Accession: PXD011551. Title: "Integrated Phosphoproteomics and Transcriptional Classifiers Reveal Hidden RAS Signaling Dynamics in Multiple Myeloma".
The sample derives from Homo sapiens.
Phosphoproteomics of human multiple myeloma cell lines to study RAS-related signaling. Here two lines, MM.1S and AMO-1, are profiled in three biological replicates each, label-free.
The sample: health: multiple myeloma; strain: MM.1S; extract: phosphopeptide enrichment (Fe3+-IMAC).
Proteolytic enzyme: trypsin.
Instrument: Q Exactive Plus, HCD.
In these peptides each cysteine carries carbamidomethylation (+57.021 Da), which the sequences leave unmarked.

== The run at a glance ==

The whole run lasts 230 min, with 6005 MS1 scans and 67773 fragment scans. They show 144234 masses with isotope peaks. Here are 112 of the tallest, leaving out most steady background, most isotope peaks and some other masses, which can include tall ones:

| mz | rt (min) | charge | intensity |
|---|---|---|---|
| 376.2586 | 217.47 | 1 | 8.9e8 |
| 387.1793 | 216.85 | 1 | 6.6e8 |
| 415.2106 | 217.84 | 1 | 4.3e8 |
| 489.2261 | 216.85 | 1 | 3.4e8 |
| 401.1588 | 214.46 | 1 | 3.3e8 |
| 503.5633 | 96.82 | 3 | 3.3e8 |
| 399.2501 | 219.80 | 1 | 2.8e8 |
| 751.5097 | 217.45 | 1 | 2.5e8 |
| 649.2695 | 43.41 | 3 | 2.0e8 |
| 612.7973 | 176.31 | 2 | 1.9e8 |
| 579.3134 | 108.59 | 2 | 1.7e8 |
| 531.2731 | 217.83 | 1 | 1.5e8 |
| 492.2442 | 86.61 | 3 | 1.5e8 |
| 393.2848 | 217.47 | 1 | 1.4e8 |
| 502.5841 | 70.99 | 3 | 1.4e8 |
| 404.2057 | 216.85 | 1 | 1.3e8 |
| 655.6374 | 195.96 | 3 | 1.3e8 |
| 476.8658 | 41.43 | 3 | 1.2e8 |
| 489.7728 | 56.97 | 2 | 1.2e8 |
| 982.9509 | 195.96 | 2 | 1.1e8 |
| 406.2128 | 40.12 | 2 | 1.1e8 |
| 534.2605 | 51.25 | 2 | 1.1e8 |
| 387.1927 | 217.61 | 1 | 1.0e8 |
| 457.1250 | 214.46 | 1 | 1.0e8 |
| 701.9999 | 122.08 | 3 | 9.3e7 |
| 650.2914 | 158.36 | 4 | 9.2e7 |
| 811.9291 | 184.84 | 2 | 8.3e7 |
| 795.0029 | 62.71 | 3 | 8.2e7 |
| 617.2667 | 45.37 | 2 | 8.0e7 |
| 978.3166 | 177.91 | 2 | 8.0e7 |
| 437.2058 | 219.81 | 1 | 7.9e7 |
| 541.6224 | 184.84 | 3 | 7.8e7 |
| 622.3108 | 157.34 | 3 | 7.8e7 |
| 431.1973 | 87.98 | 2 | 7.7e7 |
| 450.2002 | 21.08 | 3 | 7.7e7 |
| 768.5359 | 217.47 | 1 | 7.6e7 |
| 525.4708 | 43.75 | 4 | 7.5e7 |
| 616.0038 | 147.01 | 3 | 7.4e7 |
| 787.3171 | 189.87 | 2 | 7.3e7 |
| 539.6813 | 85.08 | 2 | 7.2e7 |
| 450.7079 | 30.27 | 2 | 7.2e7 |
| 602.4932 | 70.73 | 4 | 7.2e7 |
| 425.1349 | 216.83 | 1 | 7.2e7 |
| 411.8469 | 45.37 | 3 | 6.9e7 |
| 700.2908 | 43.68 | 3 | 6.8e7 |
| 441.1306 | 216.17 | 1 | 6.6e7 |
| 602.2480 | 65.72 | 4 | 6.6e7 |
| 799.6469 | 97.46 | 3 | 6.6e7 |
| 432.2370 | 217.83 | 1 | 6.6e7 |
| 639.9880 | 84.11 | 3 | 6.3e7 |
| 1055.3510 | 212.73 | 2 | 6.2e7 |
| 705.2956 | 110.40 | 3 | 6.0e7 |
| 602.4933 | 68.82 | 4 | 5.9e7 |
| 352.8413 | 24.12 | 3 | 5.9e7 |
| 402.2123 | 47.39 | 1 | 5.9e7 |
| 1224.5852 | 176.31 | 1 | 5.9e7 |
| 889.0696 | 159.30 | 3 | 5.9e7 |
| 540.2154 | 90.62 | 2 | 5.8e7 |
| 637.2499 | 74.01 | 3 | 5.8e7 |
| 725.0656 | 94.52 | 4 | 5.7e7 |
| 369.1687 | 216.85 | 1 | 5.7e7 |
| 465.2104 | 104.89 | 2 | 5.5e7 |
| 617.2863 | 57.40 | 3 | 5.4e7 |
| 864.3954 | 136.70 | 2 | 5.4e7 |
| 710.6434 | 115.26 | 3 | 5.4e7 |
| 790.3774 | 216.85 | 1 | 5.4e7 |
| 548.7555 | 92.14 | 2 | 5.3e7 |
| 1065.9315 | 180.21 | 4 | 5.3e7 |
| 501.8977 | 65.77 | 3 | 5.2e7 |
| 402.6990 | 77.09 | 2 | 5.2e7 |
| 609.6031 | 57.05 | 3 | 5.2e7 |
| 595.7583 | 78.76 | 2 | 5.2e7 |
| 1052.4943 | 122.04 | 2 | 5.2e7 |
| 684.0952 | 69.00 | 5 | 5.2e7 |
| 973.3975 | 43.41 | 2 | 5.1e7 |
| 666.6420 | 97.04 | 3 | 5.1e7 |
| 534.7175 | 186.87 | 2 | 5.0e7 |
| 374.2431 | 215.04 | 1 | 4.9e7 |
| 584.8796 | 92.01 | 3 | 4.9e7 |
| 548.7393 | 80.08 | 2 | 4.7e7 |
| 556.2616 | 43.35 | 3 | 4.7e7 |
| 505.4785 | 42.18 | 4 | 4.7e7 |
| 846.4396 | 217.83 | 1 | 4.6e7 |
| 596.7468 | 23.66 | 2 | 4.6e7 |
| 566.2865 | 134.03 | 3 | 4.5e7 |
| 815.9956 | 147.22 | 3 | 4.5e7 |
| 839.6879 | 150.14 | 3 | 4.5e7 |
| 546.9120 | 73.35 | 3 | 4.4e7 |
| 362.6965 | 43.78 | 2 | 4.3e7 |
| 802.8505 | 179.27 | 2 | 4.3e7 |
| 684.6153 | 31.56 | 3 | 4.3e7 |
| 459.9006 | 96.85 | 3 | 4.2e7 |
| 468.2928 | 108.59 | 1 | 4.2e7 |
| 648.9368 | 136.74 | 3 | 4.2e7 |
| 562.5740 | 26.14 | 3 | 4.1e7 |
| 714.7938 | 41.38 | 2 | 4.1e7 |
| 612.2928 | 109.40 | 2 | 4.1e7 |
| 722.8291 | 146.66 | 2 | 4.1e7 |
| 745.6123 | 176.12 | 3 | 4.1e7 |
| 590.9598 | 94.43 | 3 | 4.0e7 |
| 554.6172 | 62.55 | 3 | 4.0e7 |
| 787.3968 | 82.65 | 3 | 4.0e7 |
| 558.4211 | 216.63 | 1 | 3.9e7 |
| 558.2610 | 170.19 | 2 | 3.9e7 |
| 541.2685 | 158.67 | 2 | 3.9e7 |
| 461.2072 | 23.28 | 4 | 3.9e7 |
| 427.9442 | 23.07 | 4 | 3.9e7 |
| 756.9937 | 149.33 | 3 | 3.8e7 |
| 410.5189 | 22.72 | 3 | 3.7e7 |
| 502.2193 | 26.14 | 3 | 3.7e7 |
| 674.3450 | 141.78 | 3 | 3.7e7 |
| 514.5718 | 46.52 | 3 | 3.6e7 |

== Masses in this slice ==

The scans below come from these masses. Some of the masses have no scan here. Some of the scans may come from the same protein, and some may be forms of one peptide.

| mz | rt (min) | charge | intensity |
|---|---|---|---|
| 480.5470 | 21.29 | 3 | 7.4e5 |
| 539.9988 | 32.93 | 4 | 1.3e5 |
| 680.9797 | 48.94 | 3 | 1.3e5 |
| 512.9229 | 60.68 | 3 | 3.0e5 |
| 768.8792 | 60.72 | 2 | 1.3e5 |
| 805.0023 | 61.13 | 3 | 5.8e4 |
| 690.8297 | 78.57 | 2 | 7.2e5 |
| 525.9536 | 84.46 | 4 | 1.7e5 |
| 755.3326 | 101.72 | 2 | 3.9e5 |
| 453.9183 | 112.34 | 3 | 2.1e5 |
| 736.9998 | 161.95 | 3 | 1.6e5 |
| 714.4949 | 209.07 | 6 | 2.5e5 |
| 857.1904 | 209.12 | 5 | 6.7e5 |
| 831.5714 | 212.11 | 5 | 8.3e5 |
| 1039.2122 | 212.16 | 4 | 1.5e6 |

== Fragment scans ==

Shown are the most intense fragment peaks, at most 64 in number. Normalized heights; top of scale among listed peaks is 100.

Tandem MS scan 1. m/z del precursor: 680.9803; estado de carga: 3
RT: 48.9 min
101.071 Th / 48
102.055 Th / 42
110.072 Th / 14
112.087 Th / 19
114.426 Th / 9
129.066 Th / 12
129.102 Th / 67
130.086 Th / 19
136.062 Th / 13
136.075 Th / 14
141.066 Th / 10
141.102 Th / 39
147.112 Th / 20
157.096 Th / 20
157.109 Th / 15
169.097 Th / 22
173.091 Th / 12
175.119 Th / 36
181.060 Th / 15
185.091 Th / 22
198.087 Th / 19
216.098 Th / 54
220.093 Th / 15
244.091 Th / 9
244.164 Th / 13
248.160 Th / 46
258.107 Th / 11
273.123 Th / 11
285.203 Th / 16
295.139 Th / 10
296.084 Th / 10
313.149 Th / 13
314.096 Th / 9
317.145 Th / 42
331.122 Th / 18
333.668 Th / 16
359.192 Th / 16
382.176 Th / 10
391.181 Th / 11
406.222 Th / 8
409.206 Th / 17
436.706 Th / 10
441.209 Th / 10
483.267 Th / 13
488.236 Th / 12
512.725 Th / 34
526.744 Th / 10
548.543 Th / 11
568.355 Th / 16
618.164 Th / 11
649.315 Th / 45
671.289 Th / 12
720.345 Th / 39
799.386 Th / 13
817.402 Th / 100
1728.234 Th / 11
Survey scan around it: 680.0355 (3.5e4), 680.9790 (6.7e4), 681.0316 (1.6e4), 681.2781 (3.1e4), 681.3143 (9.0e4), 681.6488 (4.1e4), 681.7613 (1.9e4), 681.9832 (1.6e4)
Assignment: KRS[Phospho]ELSQDAEPAGSQETK
Match probability: 0.80
Alternatives: KRSELS[Phospho]QDAEPAGSQETK - 0.20
From: U3 small nucleolar RNA-associated protein 14 homolog A (UTP14A, Q9BVJ6)
Fragment ions (first sequence):
mz,ion
101.071,Q immonium
102.055,E immonium
112.087,R-NH3 immonium
129.102,y1-H2O
130.086,y1-NH3
147.112,y1
198.087,int(AGS-H2O)
216.098,int(AGS)
248.160,y2
285.203,b2
313.149,int(PAGS)
331.122,int(SQD)
359.192,y3-H2O
382.176,b6-H2O^2
391.181,b6^2
406.222,b7-H3PO4^2
409.206,y8^2
441.209,int(PAGSQ)
483.267,b4-H3PO4
488.236,y4-NH3
512.725,b8^2
649.315,y6
720.345,y7
799.386,y8-H2O
817.402,y8

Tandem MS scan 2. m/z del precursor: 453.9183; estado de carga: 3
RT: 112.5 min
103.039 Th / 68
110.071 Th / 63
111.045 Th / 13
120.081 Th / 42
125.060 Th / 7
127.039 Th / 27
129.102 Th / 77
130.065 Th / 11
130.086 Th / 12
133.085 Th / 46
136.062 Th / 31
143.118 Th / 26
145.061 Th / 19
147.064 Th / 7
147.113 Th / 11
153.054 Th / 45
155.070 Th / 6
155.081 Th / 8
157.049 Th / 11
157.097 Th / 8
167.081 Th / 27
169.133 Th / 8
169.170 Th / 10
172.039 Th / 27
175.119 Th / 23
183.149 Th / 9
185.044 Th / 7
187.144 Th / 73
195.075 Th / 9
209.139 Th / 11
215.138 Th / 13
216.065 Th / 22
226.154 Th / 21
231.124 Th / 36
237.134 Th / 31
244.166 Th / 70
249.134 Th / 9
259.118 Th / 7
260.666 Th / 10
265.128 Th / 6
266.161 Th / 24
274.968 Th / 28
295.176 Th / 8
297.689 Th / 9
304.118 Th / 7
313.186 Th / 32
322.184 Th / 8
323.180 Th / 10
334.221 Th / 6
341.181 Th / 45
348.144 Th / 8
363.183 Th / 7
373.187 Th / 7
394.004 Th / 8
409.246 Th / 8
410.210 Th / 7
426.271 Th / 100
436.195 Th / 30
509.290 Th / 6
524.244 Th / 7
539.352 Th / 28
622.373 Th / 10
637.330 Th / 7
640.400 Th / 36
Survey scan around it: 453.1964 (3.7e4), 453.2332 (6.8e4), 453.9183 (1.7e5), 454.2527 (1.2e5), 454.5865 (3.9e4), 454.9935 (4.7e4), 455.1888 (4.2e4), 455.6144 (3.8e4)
Assignment: KHVSGITLLS[Phospho]PK
Match probability: 0.99
Alternatives: none in contention
From: Cilia- and flagella-associated protein 97 (CFAP97, Q9P2B7)
Fragment ions:
mz,ion
110.071,H immonium
129.102,y1-H2O
130.086,y1-NH3
147.113,y1
157.097,y3-H3PO4^2
226.154,y2-H2O
244.166,y2
249.134,b2-NH3
266.161,b2
313.186,y3-H3PO4
426.271,y4-H3PO4
509.290,b5
524.244,y4
539.352,y5-H3PO4
622.373,b6
637.330,y5
640.400,y6-H3PO4

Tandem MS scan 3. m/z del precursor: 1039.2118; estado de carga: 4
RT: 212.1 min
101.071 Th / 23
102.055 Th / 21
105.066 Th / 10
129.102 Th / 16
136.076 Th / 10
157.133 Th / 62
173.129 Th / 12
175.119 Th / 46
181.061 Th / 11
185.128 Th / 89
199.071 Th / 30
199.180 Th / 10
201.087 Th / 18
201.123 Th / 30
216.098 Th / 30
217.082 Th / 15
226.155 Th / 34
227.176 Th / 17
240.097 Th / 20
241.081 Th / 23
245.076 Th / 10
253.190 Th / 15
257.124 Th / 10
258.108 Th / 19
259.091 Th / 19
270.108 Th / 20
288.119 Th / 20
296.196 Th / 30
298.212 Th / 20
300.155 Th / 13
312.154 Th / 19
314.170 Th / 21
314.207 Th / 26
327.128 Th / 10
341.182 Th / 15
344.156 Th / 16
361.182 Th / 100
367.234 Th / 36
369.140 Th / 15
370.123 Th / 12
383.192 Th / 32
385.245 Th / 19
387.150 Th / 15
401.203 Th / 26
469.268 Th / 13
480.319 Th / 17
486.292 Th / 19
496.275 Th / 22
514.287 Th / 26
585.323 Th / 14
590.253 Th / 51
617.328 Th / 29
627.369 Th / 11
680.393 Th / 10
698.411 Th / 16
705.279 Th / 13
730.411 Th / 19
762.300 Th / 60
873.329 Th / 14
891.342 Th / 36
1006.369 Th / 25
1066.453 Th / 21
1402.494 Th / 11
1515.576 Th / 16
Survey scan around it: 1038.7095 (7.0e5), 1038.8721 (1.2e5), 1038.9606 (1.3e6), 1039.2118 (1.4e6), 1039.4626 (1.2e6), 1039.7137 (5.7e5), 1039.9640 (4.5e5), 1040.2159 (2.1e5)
Assignment: LAESLLALSQQEELADLPKDYLLS[Phospho]ES[Phospho]EDEGDNDGER picked at isotope +2
Match probability: 0.25
Alternatives: LAESLLALS[Phospho]QQEELADLPKDYLLSES[Phospho]EDEGDNDGER picked at isotope +2 - 0.25; LAESLLALS[Phospho]QQEELADLPKDYLLS[Phospho]ESEDEGDNDGER picked at isotope +2 - 0.20; LAESLLALSQQEELADLPKDY[Phospho]LLSES[Phospho]EDEGDNDGER picked at isotope +2 - 0.05
From: U3 small nucleolar RNA-associated protein 14 homolog A (UTP14A, Q9BVJ6), if the peptide is right
Fragment ions (first sequence):
mz,ion
101.071,Q immonium
102.055,E immonium
136.076,Y immonium
157.133,a2
173.129,int(SL-CO)
175.119,y1
185.128,b2
199.071,int(ES-H2O)
199.180,int(LL-CO)
201.087,int(AE)
201.123,int(SL)
216.098,int(SQ)
217.082,int(ES)
226.155,int(PK)
227.176,int(LL)
240.097,int(QE-H2O)
241.081,int(EE-H2O)
245.076,int(ED)
257.124,int(QQ)
258.108,int(QE)
259.091,int(EE)
270.108,int(AES-H2O)
288.119,int(AES)
296.196,int(SLL-H2O)
298.212,int(LLA)
300.155,int(LAD)
314.170,b3
314.207,int(SLL)
341.182,int(PKD)
344.156,y3-NH3
361.182,y3
369.140,int(QEE-H2O)
383.192,b4-H2O
385.245,int(SLLA)
387.150,int(QEE)
401.203,b4
486.292,a5
496.275,b5-H2O
514.287,b5
590.253,y5
617.328,int(PKDYL)
627.369,b6
680.393,b7-H2O
698.411,b7
705.279,y6
730.411,int(PKDYLL)
762.300,y7
873.329,y8-H2O
891.342,y8
1006.369,y9

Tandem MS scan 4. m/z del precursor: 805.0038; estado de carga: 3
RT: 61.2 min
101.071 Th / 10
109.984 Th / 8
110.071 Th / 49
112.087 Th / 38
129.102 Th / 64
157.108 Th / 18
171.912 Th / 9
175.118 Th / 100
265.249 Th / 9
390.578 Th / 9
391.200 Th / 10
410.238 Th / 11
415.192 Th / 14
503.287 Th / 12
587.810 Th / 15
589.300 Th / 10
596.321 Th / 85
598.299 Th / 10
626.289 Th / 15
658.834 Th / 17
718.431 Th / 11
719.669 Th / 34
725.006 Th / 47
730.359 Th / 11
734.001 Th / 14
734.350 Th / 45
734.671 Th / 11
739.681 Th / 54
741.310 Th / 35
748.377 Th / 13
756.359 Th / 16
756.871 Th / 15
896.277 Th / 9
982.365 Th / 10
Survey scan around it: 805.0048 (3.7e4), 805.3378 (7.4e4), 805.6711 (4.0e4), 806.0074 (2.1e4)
Assignment: REEQT[Phospho]DTS[Phospho]DGESVTHHIRR
Match probability: 0.50
Alternatives: REEQT[Phospho]DT[Phospho]SDGESVTHHIRR - 0.35
From: Guanine nucleotide-binding protein-like 1 (GNL1, P36915)
Fragment ions (first sequence):
mz,ion
101.071,Q immonium
110.071,H immonium
112.087,R-NH3 immonium
157.108,y1-H2O
175.118,y1
410.238,y6^2
415.192,b3
503.287,y8^2
587.810,y10-NH3^2
596.321,y10^2
626.289,b5-H3PO4
741.310,b6-H3PO4

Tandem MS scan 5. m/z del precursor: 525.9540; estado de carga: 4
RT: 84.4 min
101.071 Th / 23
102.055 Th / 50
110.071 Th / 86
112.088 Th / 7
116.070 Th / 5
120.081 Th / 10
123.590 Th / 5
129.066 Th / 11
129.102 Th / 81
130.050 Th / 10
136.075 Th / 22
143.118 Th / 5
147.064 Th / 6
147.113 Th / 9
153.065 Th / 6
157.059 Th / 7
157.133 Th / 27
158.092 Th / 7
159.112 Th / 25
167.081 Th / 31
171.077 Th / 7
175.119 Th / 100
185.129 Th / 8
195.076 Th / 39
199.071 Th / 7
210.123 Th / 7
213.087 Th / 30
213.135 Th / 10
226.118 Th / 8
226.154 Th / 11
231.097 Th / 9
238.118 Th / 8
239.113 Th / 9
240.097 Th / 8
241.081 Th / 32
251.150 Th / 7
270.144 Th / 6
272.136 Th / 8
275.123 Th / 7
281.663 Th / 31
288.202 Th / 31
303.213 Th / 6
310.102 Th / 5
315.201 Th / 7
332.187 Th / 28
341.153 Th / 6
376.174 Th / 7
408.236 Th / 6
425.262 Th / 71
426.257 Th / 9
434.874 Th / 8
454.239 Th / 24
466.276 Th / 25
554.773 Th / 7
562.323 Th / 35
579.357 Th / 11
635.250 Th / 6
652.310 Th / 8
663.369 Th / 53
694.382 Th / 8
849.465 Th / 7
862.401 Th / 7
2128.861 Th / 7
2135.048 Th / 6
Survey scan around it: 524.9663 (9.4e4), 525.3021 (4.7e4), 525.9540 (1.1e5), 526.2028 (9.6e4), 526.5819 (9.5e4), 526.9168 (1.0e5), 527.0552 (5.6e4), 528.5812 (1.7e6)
Assignment: EEQT[Phospho]DTS[Phospho]DGESVTHHIR
Match probability: 0.40
Alternatives: EEQTDT[Phospho]S[Phospho]DGESVTHHIR - 0.25; EEQT[Phospho]DT[Phospho]SDGESVTHHIR - 0.20
From: Guanine nucleotide-binding protein-like 1 (GNL1, P36915)
Fragment ions (first sequence):
mz,ion
101.071,Q immonium
102.055,a1
110.071,H immonium
112.088,R-NH3 immonium
158.092,y1-NH3
175.119,y1
213.135,y3^2
231.097,a2
239.113,int(TH)
241.081,b2-H2O
251.150,int(HI)
275.123,int(HH)
281.663,y4^2
288.202,y2
332.187,y5^2
376.174,int(THH)
408.236,y3-NH3
425.262,y3
562.323,y4
663.369,y5
849.465,y7

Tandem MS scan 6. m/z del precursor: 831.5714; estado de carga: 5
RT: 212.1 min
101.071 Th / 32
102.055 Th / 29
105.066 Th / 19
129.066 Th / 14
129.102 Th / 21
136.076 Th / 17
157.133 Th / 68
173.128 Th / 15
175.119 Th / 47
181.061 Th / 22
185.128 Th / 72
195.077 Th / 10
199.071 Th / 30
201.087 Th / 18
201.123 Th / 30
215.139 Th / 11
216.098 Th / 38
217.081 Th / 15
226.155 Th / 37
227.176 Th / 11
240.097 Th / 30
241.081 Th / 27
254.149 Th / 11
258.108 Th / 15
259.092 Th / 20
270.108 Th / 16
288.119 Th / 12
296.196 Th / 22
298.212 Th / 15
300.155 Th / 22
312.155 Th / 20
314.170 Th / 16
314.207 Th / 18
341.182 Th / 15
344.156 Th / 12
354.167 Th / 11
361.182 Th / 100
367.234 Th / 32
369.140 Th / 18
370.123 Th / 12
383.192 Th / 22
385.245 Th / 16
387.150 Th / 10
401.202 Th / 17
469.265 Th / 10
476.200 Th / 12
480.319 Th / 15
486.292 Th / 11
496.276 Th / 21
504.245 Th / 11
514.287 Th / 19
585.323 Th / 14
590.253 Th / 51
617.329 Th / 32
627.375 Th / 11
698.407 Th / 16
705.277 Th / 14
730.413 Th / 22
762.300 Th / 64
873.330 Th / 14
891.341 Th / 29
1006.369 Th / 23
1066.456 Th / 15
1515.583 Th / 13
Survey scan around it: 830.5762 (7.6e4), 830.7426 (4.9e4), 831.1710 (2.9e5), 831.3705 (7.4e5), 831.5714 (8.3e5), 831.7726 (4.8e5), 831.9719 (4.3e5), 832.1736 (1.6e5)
Assignment: LAESLLALS[Phospho]QQEELADLPKDYLLSES[Phospho]EDEGDNDGER picked at isotope +2
Match probability: 0.30
Alternatives: LAESLLALSQQEELADLPKDYLLS[Phospho]ES[Phospho]EDEGDNDGER picked at isotope +2 - 0.25; LAESLLALS[Phospho]QQEELADLPKDYLLS[Phospho]ESEDEGDNDGER picked at isotope +2 - 0.20; LAESLLALS[Phospho]QQEELADLPKDY[Phospho]LLSESEDEGDNDGER picked at isotope +2 - 0.05
From: U3 small nucleolar RNA-associated protein 14 homolog A (UTP14A, Q9BVJ6), if the peptide is right
Fragment ions (first sequence):
mz,ion
101.071,Q immonium
102.055,E immonium
136.076,Y immonium
157.133,a2
173.128,int(SL-CO)
175.119,y1
185.128,b2
199.071,int(ES-H2O)
201.087,int(AE)
201.123,int(SL)
217.081,int(ES)
226.155,int(PK)
227.176,int(LL)
240.097,int(QE-H2O)
241.081,int(EE-H2O)
258.108,int(QE)
259.092,int(EE)
270.108,int(AES-H2O)
288.119,int(AES)
296.196,int(SLL-H2O)
298.212,int(LLA)
300.155,int(LAD)
314.170,b3
314.207,int(SLL)
341.182,int(PKD)
344.156,y3-NH3
361.182,y3
369.140,int(QEE-H2O)
383.192,b4-H2O
385.245,int(SLLA)
387.150,int(QEE)
401.202,b4
486.292,a5
496.276,b5-H2O
504.245,int(PKDY)
514.287,b5
590.253,y5
617.329,int(PKDYL)
627.375,b6
698.407,b7
705.277,y6
730.413,int(PKDYLL)
762.300,y7
873.330,y8-H2O
891.341,y8
1006.369,y9

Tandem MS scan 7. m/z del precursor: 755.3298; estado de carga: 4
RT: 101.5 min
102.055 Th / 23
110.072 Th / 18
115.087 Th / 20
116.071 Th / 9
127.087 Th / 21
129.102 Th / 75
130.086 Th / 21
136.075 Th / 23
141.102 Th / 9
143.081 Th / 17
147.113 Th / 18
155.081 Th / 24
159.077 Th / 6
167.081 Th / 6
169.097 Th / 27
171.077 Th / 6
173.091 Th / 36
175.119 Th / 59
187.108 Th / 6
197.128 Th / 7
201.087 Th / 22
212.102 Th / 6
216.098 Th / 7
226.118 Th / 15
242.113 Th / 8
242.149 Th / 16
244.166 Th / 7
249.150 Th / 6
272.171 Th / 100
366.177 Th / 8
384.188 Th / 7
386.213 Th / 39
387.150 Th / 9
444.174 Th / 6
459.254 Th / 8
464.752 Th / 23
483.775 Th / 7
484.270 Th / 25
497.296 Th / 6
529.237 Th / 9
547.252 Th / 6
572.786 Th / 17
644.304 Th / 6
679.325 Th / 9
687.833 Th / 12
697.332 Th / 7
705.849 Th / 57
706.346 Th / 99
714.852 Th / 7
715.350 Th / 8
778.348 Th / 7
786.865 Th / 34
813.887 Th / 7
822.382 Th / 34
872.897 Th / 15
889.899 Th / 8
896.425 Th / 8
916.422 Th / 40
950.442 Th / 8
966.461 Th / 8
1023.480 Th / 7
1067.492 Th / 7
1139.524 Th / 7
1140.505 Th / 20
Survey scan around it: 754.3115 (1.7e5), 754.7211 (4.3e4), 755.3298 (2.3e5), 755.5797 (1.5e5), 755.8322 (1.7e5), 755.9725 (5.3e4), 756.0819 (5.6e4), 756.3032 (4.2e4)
Assignment: TGGPAYGPSSDVSTAS[Phospho]ETESEKREEPNR
Match probability: 0.95
Alternatives: none in contention
From: RNA-binding protein FXR2 (FXR2, P51116)
Fragment ions:
mz,ion
102.055,E immonium
136.075,Y immonium
159.077,b2
175.119,y1
212.102,int(GGP)
216.098,b3
226.118,int(GPA)
242.113,int(GPS)
366.177,b5-H2O
384.188,b5
386.213,y3
387.150,int(PSSD)
464.752,y7^2
529.237,b6-H2O
547.252,b6
572.786,y9^2
644.304,y5
679.325,y11-NH3^2
687.833,y11^2
786.865,y13-H3PO4^2
822.382,y14-H3PO4^2
916.422,y16-H3PO4^2
1023.480,y18-H3PO4^2

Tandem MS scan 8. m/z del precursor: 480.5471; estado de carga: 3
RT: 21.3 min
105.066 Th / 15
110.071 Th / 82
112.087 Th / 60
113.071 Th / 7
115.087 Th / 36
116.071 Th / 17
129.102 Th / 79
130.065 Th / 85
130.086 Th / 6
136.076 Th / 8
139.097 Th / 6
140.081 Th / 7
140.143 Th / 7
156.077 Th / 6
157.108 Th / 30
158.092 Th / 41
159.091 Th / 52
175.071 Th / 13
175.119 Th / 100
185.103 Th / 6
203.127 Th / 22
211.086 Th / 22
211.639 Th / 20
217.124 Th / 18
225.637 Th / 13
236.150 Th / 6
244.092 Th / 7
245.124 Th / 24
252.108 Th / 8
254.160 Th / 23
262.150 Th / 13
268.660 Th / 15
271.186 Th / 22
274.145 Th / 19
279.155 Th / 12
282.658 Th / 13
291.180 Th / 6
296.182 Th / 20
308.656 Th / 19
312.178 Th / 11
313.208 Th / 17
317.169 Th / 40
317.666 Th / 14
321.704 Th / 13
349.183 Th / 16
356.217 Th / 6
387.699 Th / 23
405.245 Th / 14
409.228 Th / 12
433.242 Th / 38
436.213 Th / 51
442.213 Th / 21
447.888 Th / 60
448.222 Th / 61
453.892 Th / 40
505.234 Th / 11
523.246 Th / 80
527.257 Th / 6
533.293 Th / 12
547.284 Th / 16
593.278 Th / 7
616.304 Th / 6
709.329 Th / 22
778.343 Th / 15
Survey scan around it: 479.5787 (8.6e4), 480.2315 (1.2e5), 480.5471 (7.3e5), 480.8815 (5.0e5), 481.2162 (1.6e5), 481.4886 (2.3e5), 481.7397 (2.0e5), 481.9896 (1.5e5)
Assignment: RRHNS[Phospho]WSSSSR
Match probability: 0.99
Alternatives: none in contention
From: Enhancer of mRNA-decapping protein 3 (EDC3, Q96F86)
Fragment ions:
mz,ion
110.071,H immonium
112.087,R-NH3 immonium
157.108,b2^2
158.092,y1-NH3
159.091,W immonium
175.071,int(SS)
175.119,y1
217.124,b3-NH3^2
225.637,b3^2
245.124,y2-NH3
252.108,int(HN)
262.150,y2
274.145,b4-NH3^2
282.658,b4^2
296.182,b2-NH3
313.208,b2
317.169,b5-H3PO4^2
349.183,y3
433.242,b3-NH3
436.213,y4
447.888,prec-H3PO4^3
448.222,prec-H3PO4^3+i
505.234,y5-H2O
523.246,y5
547.284,b4-NH3
593.278,y10-H3PO4^2
709.329,y6
778.343,y7-H3PO4

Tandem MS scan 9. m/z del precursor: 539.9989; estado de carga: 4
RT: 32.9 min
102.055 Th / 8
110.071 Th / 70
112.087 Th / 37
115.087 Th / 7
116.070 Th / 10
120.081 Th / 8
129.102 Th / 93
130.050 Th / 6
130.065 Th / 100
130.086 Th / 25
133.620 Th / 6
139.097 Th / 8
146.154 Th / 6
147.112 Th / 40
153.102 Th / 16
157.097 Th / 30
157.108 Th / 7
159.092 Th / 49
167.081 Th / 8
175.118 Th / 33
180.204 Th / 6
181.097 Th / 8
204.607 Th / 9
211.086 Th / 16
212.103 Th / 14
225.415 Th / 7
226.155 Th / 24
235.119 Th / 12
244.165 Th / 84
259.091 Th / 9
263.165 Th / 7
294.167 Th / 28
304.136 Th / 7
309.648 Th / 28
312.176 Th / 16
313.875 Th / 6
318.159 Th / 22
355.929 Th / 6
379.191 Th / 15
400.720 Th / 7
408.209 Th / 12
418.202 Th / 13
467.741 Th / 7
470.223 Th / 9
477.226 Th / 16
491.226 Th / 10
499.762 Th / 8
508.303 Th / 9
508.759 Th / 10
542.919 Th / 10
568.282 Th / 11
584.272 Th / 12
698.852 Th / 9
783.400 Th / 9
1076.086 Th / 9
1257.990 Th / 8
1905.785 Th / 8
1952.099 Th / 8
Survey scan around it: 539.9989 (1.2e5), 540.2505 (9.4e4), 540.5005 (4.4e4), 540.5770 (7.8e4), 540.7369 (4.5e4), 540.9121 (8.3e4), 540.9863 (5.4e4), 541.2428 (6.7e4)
Assignment: RHNS[Phospho]WSSSSRHPNQATPK
Match probability: 0.70
Alternatives: RHNSWS[Phospho]SSSRHPNQATPK - 0.05; RHNSWSS[Phospho]SSRHPNQATPK - 0.05
From: Enhancer of mRNA-decapping protein 3 (EDC3, Q96F86)
Fragment ions (first sequence):
mz,ion
110.071,H immonium
112.087,R-NH3 immonium
129.102,y1-H2O
130.086,y1-NH3
147.112,y1
159.092,W immonium
204.607,b3^2
226.155,y2-H2O
244.165,y2
294.167,b2
408.209,b3
418.202,int(SSSR)
477.226,b4-H3PO4
584.272,b10-H3PO4^2
698.852,y13^2

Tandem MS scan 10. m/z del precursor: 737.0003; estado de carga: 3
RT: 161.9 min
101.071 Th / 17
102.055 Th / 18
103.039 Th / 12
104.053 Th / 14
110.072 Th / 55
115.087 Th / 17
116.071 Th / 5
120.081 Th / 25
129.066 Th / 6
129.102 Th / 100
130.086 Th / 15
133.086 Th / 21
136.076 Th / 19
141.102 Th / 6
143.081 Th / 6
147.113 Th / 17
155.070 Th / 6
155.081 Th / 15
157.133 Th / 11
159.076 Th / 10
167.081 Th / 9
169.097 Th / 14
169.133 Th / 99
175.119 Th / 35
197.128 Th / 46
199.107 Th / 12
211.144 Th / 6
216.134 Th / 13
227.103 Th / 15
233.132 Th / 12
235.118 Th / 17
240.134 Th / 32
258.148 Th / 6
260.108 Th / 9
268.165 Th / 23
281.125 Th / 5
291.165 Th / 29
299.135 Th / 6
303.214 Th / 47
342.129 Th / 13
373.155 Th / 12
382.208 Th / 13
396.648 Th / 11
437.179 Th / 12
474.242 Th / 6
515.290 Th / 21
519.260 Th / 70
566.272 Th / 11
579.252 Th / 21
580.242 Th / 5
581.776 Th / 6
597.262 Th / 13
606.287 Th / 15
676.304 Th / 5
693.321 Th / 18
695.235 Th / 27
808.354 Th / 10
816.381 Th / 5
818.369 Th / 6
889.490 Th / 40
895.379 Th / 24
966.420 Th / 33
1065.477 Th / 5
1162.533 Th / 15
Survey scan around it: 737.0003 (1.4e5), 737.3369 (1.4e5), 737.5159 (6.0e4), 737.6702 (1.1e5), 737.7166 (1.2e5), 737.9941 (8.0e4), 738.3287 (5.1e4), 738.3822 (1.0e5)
Assignment: AASS[Phospho]PSNPAALPVASDSSPMGSK
Match probability: 0.80
Alternatives: AAS[Phospho]SPSNPAALPVASDSSPMGSK - 0.15
From: Retinoic acid-induced protein 1 (RAI1, Q7Z5J4)
Fragment ions (first sequence):
mz,ion
104.053,M immonium
115.087,a2
129.102,y1-H2O
130.086,y1-NH3
143.081,b2
147.113,y1
216.134,y2-H2O
240.134,int(PAA)
268.165,int(PVA)
291.165,y3
299.135,b4-H3PO4
373.155,int(SPMG)
519.260,y5
581.776,y12^2
597.262,b7-H3PO4
606.287,y6
676.304,y7-NH3
693.321,y7
695.235,b7
808.354,y8
895.379,y9
966.420,y10
1065.477,y11
1162.533,y12

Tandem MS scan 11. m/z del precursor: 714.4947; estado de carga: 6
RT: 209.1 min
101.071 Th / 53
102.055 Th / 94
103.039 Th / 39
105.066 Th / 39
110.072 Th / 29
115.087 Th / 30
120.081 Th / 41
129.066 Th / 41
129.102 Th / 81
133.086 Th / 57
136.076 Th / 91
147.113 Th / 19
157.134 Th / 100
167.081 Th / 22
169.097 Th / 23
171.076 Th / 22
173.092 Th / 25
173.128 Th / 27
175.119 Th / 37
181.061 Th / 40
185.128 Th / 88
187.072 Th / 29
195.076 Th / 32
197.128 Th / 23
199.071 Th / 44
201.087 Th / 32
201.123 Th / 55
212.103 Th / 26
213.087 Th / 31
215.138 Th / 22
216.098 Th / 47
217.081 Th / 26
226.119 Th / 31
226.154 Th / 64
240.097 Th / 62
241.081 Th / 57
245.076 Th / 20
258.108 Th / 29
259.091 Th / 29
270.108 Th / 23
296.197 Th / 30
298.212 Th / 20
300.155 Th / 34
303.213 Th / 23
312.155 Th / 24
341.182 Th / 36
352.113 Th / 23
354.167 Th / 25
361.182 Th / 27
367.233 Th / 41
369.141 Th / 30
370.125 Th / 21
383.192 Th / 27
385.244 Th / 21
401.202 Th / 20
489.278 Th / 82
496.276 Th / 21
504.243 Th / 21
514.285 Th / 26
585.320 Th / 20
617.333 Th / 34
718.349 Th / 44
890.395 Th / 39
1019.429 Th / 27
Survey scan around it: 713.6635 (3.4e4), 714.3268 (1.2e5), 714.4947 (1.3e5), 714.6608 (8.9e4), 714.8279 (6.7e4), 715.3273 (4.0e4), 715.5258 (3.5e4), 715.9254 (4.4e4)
Assignment: LAESLLALS[Phospho]QQEELADLPKDY[Phospho]LLSESEDEGDNDGERK picked at isotope +2
Match probability: 0.30
Alternatives: LAESLLALS[Phospho]QQEELADLPKDYLLS[Phospho]ESEDEGDNDGERK picked at isotope +2 - 0.25; LAESLLALS[Phospho]QQEELADLPKDYLLSES[Phospho]EDEGDNDGERK picked at isotope +2 - 0.10; LAESLLALSQQEELADLPKDY[Phospho]LLS[Phospho]ESEDEGDNDGERK picked at isotope +2 - 0.10
From: U3 small nucleolar RNA-associated protein 14 homolog A (UTP14A, Q9BVJ6), if the peptide is right
Fragment ions (first sequence):
mz,ion
101.071,Q immonium
102.055,E immonium
129.102,y1-H2O
136.076,Y immonium
147.113,y1
157.134,a2
185.128,b2
298.212,int(LLA)
300.155,int(LAD)
303.213,y2
341.182,int(PKD)
383.192,b4-H2O
385.244,int(SLLA)
401.202,b4
489.278,y4
496.276,b5-H2O
514.285,b5
718.349,y6
890.395,y8
1019.429,y9

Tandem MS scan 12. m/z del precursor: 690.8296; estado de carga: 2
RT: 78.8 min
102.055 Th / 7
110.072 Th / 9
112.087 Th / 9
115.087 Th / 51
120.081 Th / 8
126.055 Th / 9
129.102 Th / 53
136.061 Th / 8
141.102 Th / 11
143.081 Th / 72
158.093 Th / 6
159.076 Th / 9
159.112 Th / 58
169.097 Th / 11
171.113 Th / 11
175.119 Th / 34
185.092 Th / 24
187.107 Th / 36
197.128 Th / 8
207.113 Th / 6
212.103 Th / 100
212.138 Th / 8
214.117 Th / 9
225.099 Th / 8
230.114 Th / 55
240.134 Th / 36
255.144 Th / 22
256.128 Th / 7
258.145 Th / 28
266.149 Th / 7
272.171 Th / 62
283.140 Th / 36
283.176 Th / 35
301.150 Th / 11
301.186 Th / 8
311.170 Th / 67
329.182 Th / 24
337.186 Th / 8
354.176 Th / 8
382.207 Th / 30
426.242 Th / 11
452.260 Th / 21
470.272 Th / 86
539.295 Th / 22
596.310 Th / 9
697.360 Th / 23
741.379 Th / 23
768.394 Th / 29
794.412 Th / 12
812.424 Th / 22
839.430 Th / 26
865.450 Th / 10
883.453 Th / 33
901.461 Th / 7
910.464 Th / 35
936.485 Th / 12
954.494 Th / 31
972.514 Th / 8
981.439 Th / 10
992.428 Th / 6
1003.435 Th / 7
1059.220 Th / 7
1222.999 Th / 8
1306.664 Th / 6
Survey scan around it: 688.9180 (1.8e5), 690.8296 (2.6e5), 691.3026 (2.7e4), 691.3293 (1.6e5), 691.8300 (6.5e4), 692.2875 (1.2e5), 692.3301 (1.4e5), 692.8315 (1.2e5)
Assignment: AASVAAATTS[Phospho]PTPR
Match probability: 0.85
Alternatives: AASVAAAT[Phospho]TSPTPR - 0.10
From: Zinc finger protein 652 (ZNF652, Q9Y2D9)
Fragment ions (first sequence):
mz,ion
112.087,R-NH3 immonium
115.087,a2
143.081,b2
158.093,y1-NH3
159.076,int(AS)
159.112,int(SV-CO)
169.097,int(SV-H2O)
171.113,int(VA)
175.119,y1
187.107,int(SV)
212.103,b3-H2O
214.117,int(AAA)
230.114,b3
240.134,int(ASV-H2O)
255.144,y2-NH3
258.145,int(ASV)
272.171,y2
301.186,a4
311.170,b4-H2O
329.182,b4
382.207,b5-H2O
452.260,y4-H2O
470.272,y4
539.295,y5-H3PO4
812.424,y8-H3PO4
910.464,b11-H3PO4
954.494,y10-H3PO4
981.439,y9

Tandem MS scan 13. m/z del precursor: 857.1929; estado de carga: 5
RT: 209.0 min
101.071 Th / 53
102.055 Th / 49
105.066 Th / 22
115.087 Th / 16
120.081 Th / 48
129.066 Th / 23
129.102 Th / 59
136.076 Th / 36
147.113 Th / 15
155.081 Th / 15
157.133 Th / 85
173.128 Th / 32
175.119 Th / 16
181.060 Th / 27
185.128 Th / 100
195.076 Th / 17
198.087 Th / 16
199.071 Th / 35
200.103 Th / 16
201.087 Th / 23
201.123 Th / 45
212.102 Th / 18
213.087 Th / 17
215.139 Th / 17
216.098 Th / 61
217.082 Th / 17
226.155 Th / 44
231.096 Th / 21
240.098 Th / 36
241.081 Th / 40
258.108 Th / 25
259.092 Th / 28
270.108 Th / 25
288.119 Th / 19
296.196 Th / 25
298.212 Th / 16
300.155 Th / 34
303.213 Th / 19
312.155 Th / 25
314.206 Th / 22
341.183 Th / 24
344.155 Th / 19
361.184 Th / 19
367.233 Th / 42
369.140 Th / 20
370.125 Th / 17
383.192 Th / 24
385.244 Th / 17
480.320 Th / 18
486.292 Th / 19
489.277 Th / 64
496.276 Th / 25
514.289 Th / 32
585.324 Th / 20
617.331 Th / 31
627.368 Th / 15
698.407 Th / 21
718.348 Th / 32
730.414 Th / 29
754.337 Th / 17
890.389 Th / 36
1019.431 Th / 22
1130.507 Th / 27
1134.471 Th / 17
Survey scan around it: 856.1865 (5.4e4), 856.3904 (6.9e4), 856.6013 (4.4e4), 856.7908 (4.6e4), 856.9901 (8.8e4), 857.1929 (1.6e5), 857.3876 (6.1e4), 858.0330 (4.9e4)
Assignment: LAESLLALS[Phospho]QQEELADLPKDY[Phospho]LLSESEDEGDNDGERK picked at isotope +2
Match probability: 0.30
Alternatives: LAESLLALS[Phospho]QQEELADLPKDYLLS[Phospho]ESEDEGDNDGERK picked at isotope +2 - 0.25; LAESLLALSQQEELADLPKDY[Phospho]LLS[Phospho]ESEDEGDNDGERK picked at isotope +2 - 0.10; LAESLLALS[Phospho]QQEELADLPKDYLLSES[Phospho]EDEGDNDGERK picked at isotope +2 - 0.10
From: U3 small nucleolar RNA-associated protein 14 homolog A (UTP14A, Q9BVJ6), if the peptide is right
Fragment ions (first sequence):
mz,ion
101.071,Q immonium
102.055,E immonium
129.102,y1-H2O
136.076,Y immonium
147.113,y1
157.133,a2
185.128,b2
270.108,int(AES-H2O)
288.119,int(AES)
296.196,int(SLL-H2O)
298.212,int(LLA)
300.155,int(LAD)
303.213,y2
314.206,int(SLL)
341.183,int(PKD)
383.192,b4-H2O
385.244,int(SLLA)
486.292,a5
489.277,y4
496.276,b5-H2O
514.289,b5
627.368,b6
698.407,b7
718.348,y6
890.389,y8
1019.431,y9
1134.471,y10

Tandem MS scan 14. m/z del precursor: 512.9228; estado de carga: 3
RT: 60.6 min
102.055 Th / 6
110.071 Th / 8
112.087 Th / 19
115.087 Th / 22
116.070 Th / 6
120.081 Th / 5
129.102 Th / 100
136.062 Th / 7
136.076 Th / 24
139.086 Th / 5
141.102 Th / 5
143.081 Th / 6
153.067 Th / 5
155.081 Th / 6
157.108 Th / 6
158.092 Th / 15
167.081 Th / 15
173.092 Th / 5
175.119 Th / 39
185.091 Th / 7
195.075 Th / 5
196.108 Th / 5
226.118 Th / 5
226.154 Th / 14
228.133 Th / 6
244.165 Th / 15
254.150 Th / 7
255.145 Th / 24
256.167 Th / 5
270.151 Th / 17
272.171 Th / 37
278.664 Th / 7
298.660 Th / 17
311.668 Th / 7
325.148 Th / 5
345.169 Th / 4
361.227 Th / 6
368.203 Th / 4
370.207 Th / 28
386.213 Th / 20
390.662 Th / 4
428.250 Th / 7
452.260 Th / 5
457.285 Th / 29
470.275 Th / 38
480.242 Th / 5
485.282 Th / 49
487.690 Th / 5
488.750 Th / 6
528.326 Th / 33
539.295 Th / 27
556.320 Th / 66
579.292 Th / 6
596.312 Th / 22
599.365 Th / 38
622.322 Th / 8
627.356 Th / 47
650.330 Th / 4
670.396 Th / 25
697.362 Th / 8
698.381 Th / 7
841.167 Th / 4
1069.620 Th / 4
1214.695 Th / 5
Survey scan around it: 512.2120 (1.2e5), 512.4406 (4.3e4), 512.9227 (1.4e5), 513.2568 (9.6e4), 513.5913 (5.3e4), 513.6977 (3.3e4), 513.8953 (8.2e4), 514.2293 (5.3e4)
Relative to scan 12, the neutral mass is about 156.10 Da heavier. Recurring here: that scan's y1, y2 and y4. Moved by the same mass: that scan's b3 to 386.213 (b4 here), b4 to 485.282 (b5 here).
Assignment: RAASVAAATTS[Phospho]PTPR
Match probability: 0.98
Alternatives: none in contention
From: Zinc finger protein 652 (ZNF652, Q9Y2D9)
Fragment ions:
mz,ion
112.087,R-NH3 immonium
115.087,int(AA-CO)
143.081,int(AA)
155.081,int(AT-H2O)
157.108,y1-H2O
158.092,y1-NH3
173.092,int(AT)
175.119,y1
255.145,y2-NH3
270.151,b6-NH3^2
272.171,y2
278.664,b6^2
368.203,b4-H2O
386.213,b4
452.260,y4-H2O
457.285,a5
470.275,y4
485.282,b5
528.326,a6
539.295,b6-NH3
556.320,b6
599.365,a7
627.356,b7

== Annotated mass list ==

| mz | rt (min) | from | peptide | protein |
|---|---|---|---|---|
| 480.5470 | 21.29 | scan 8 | RRHNS[Phospho]WSSSSR | EDC3 |
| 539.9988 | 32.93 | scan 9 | RHNS[Phospho]WSSSSRHPNQATPK (site uncertain) | EDC3 |
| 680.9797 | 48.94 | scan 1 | KRS[Phospho]ELSQDAEPAGSQETK (site uncertain) | UTP14A |
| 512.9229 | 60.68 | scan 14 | RAASVAAATTS[Phospho]PTPR | ZNF652 |
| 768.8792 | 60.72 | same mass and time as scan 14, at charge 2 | RAASVAAATTS[Phospho]PTPR | ZNF652 |
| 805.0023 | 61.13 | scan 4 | REEQT[Phospho]DTS[Phospho]DGESVTHHIRR (site uncertain) | GNL1 |
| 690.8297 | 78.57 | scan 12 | AASVAAATTS[Phospho]PTPR (site uncertain) | ZNF652 |
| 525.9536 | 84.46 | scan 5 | EEQT[Phospho]DTS[Phospho]DGESVTHHIR (site uncertain) | GNL1 |
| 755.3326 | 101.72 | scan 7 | TGGPAYGPSSDVSTAS[Phospho]ETESEKREEPNR | FXR2 |
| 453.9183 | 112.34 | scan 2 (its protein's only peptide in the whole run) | KHVSGITLLS[Phospho]PK | CFAP97 (rests on one peptide) |
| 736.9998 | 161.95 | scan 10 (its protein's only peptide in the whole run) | AASS[Phospho]PSNPAALPVASDSSPMGSK (site uncertain) | RAI1 (rests on one peptide) |
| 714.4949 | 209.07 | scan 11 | LAESLLALS[Phospho]QQEELADLPKDY[Phospho]LLSESEDEGDNDGERK picked at isotope +2 (only a guess) | UTP14A, if the peptide is right |
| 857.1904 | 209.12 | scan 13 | LAESLLALS[Phospho]QQEELADLPKDY[Phospho]LLSESEDEGDNDGERK picked at isotope +2 (only a guess) | UTP14A, if the peptide is right |
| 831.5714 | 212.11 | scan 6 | LAESLLALS[Phospho]QQEELADLPKDYLLSES[Phospho]EDEGDNDGER picked at isotope +2 (only a guess) | UTP14A, if the peptide is right |
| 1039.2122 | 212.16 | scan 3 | LAESLLALSQQEELADLPKDYLLS[Phospho]ES[Phospho]EDEGDNDGER picked at isotope +2 (only a guess) | UTP14A, if the peptide is right |

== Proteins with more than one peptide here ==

- Scans 4 and 5: 2 peptides of Guanine nucleotide-binding protein-like 1 (GNL1, P36915). These scans cover residues 44-62 of its 607 residues.
- Scans 8 and 9: 2 peptides of Enhancer of mRNA-decapping protein 3 (EDC3, Q96F86). These scans cover residues 157-175 of its 508 residues.
- Scans 12 and 14: 2 peptides of Zinc finger protein 652 (ZNF652, Q9Y2D9). These scans cover residues 194-208 of its 606 residues.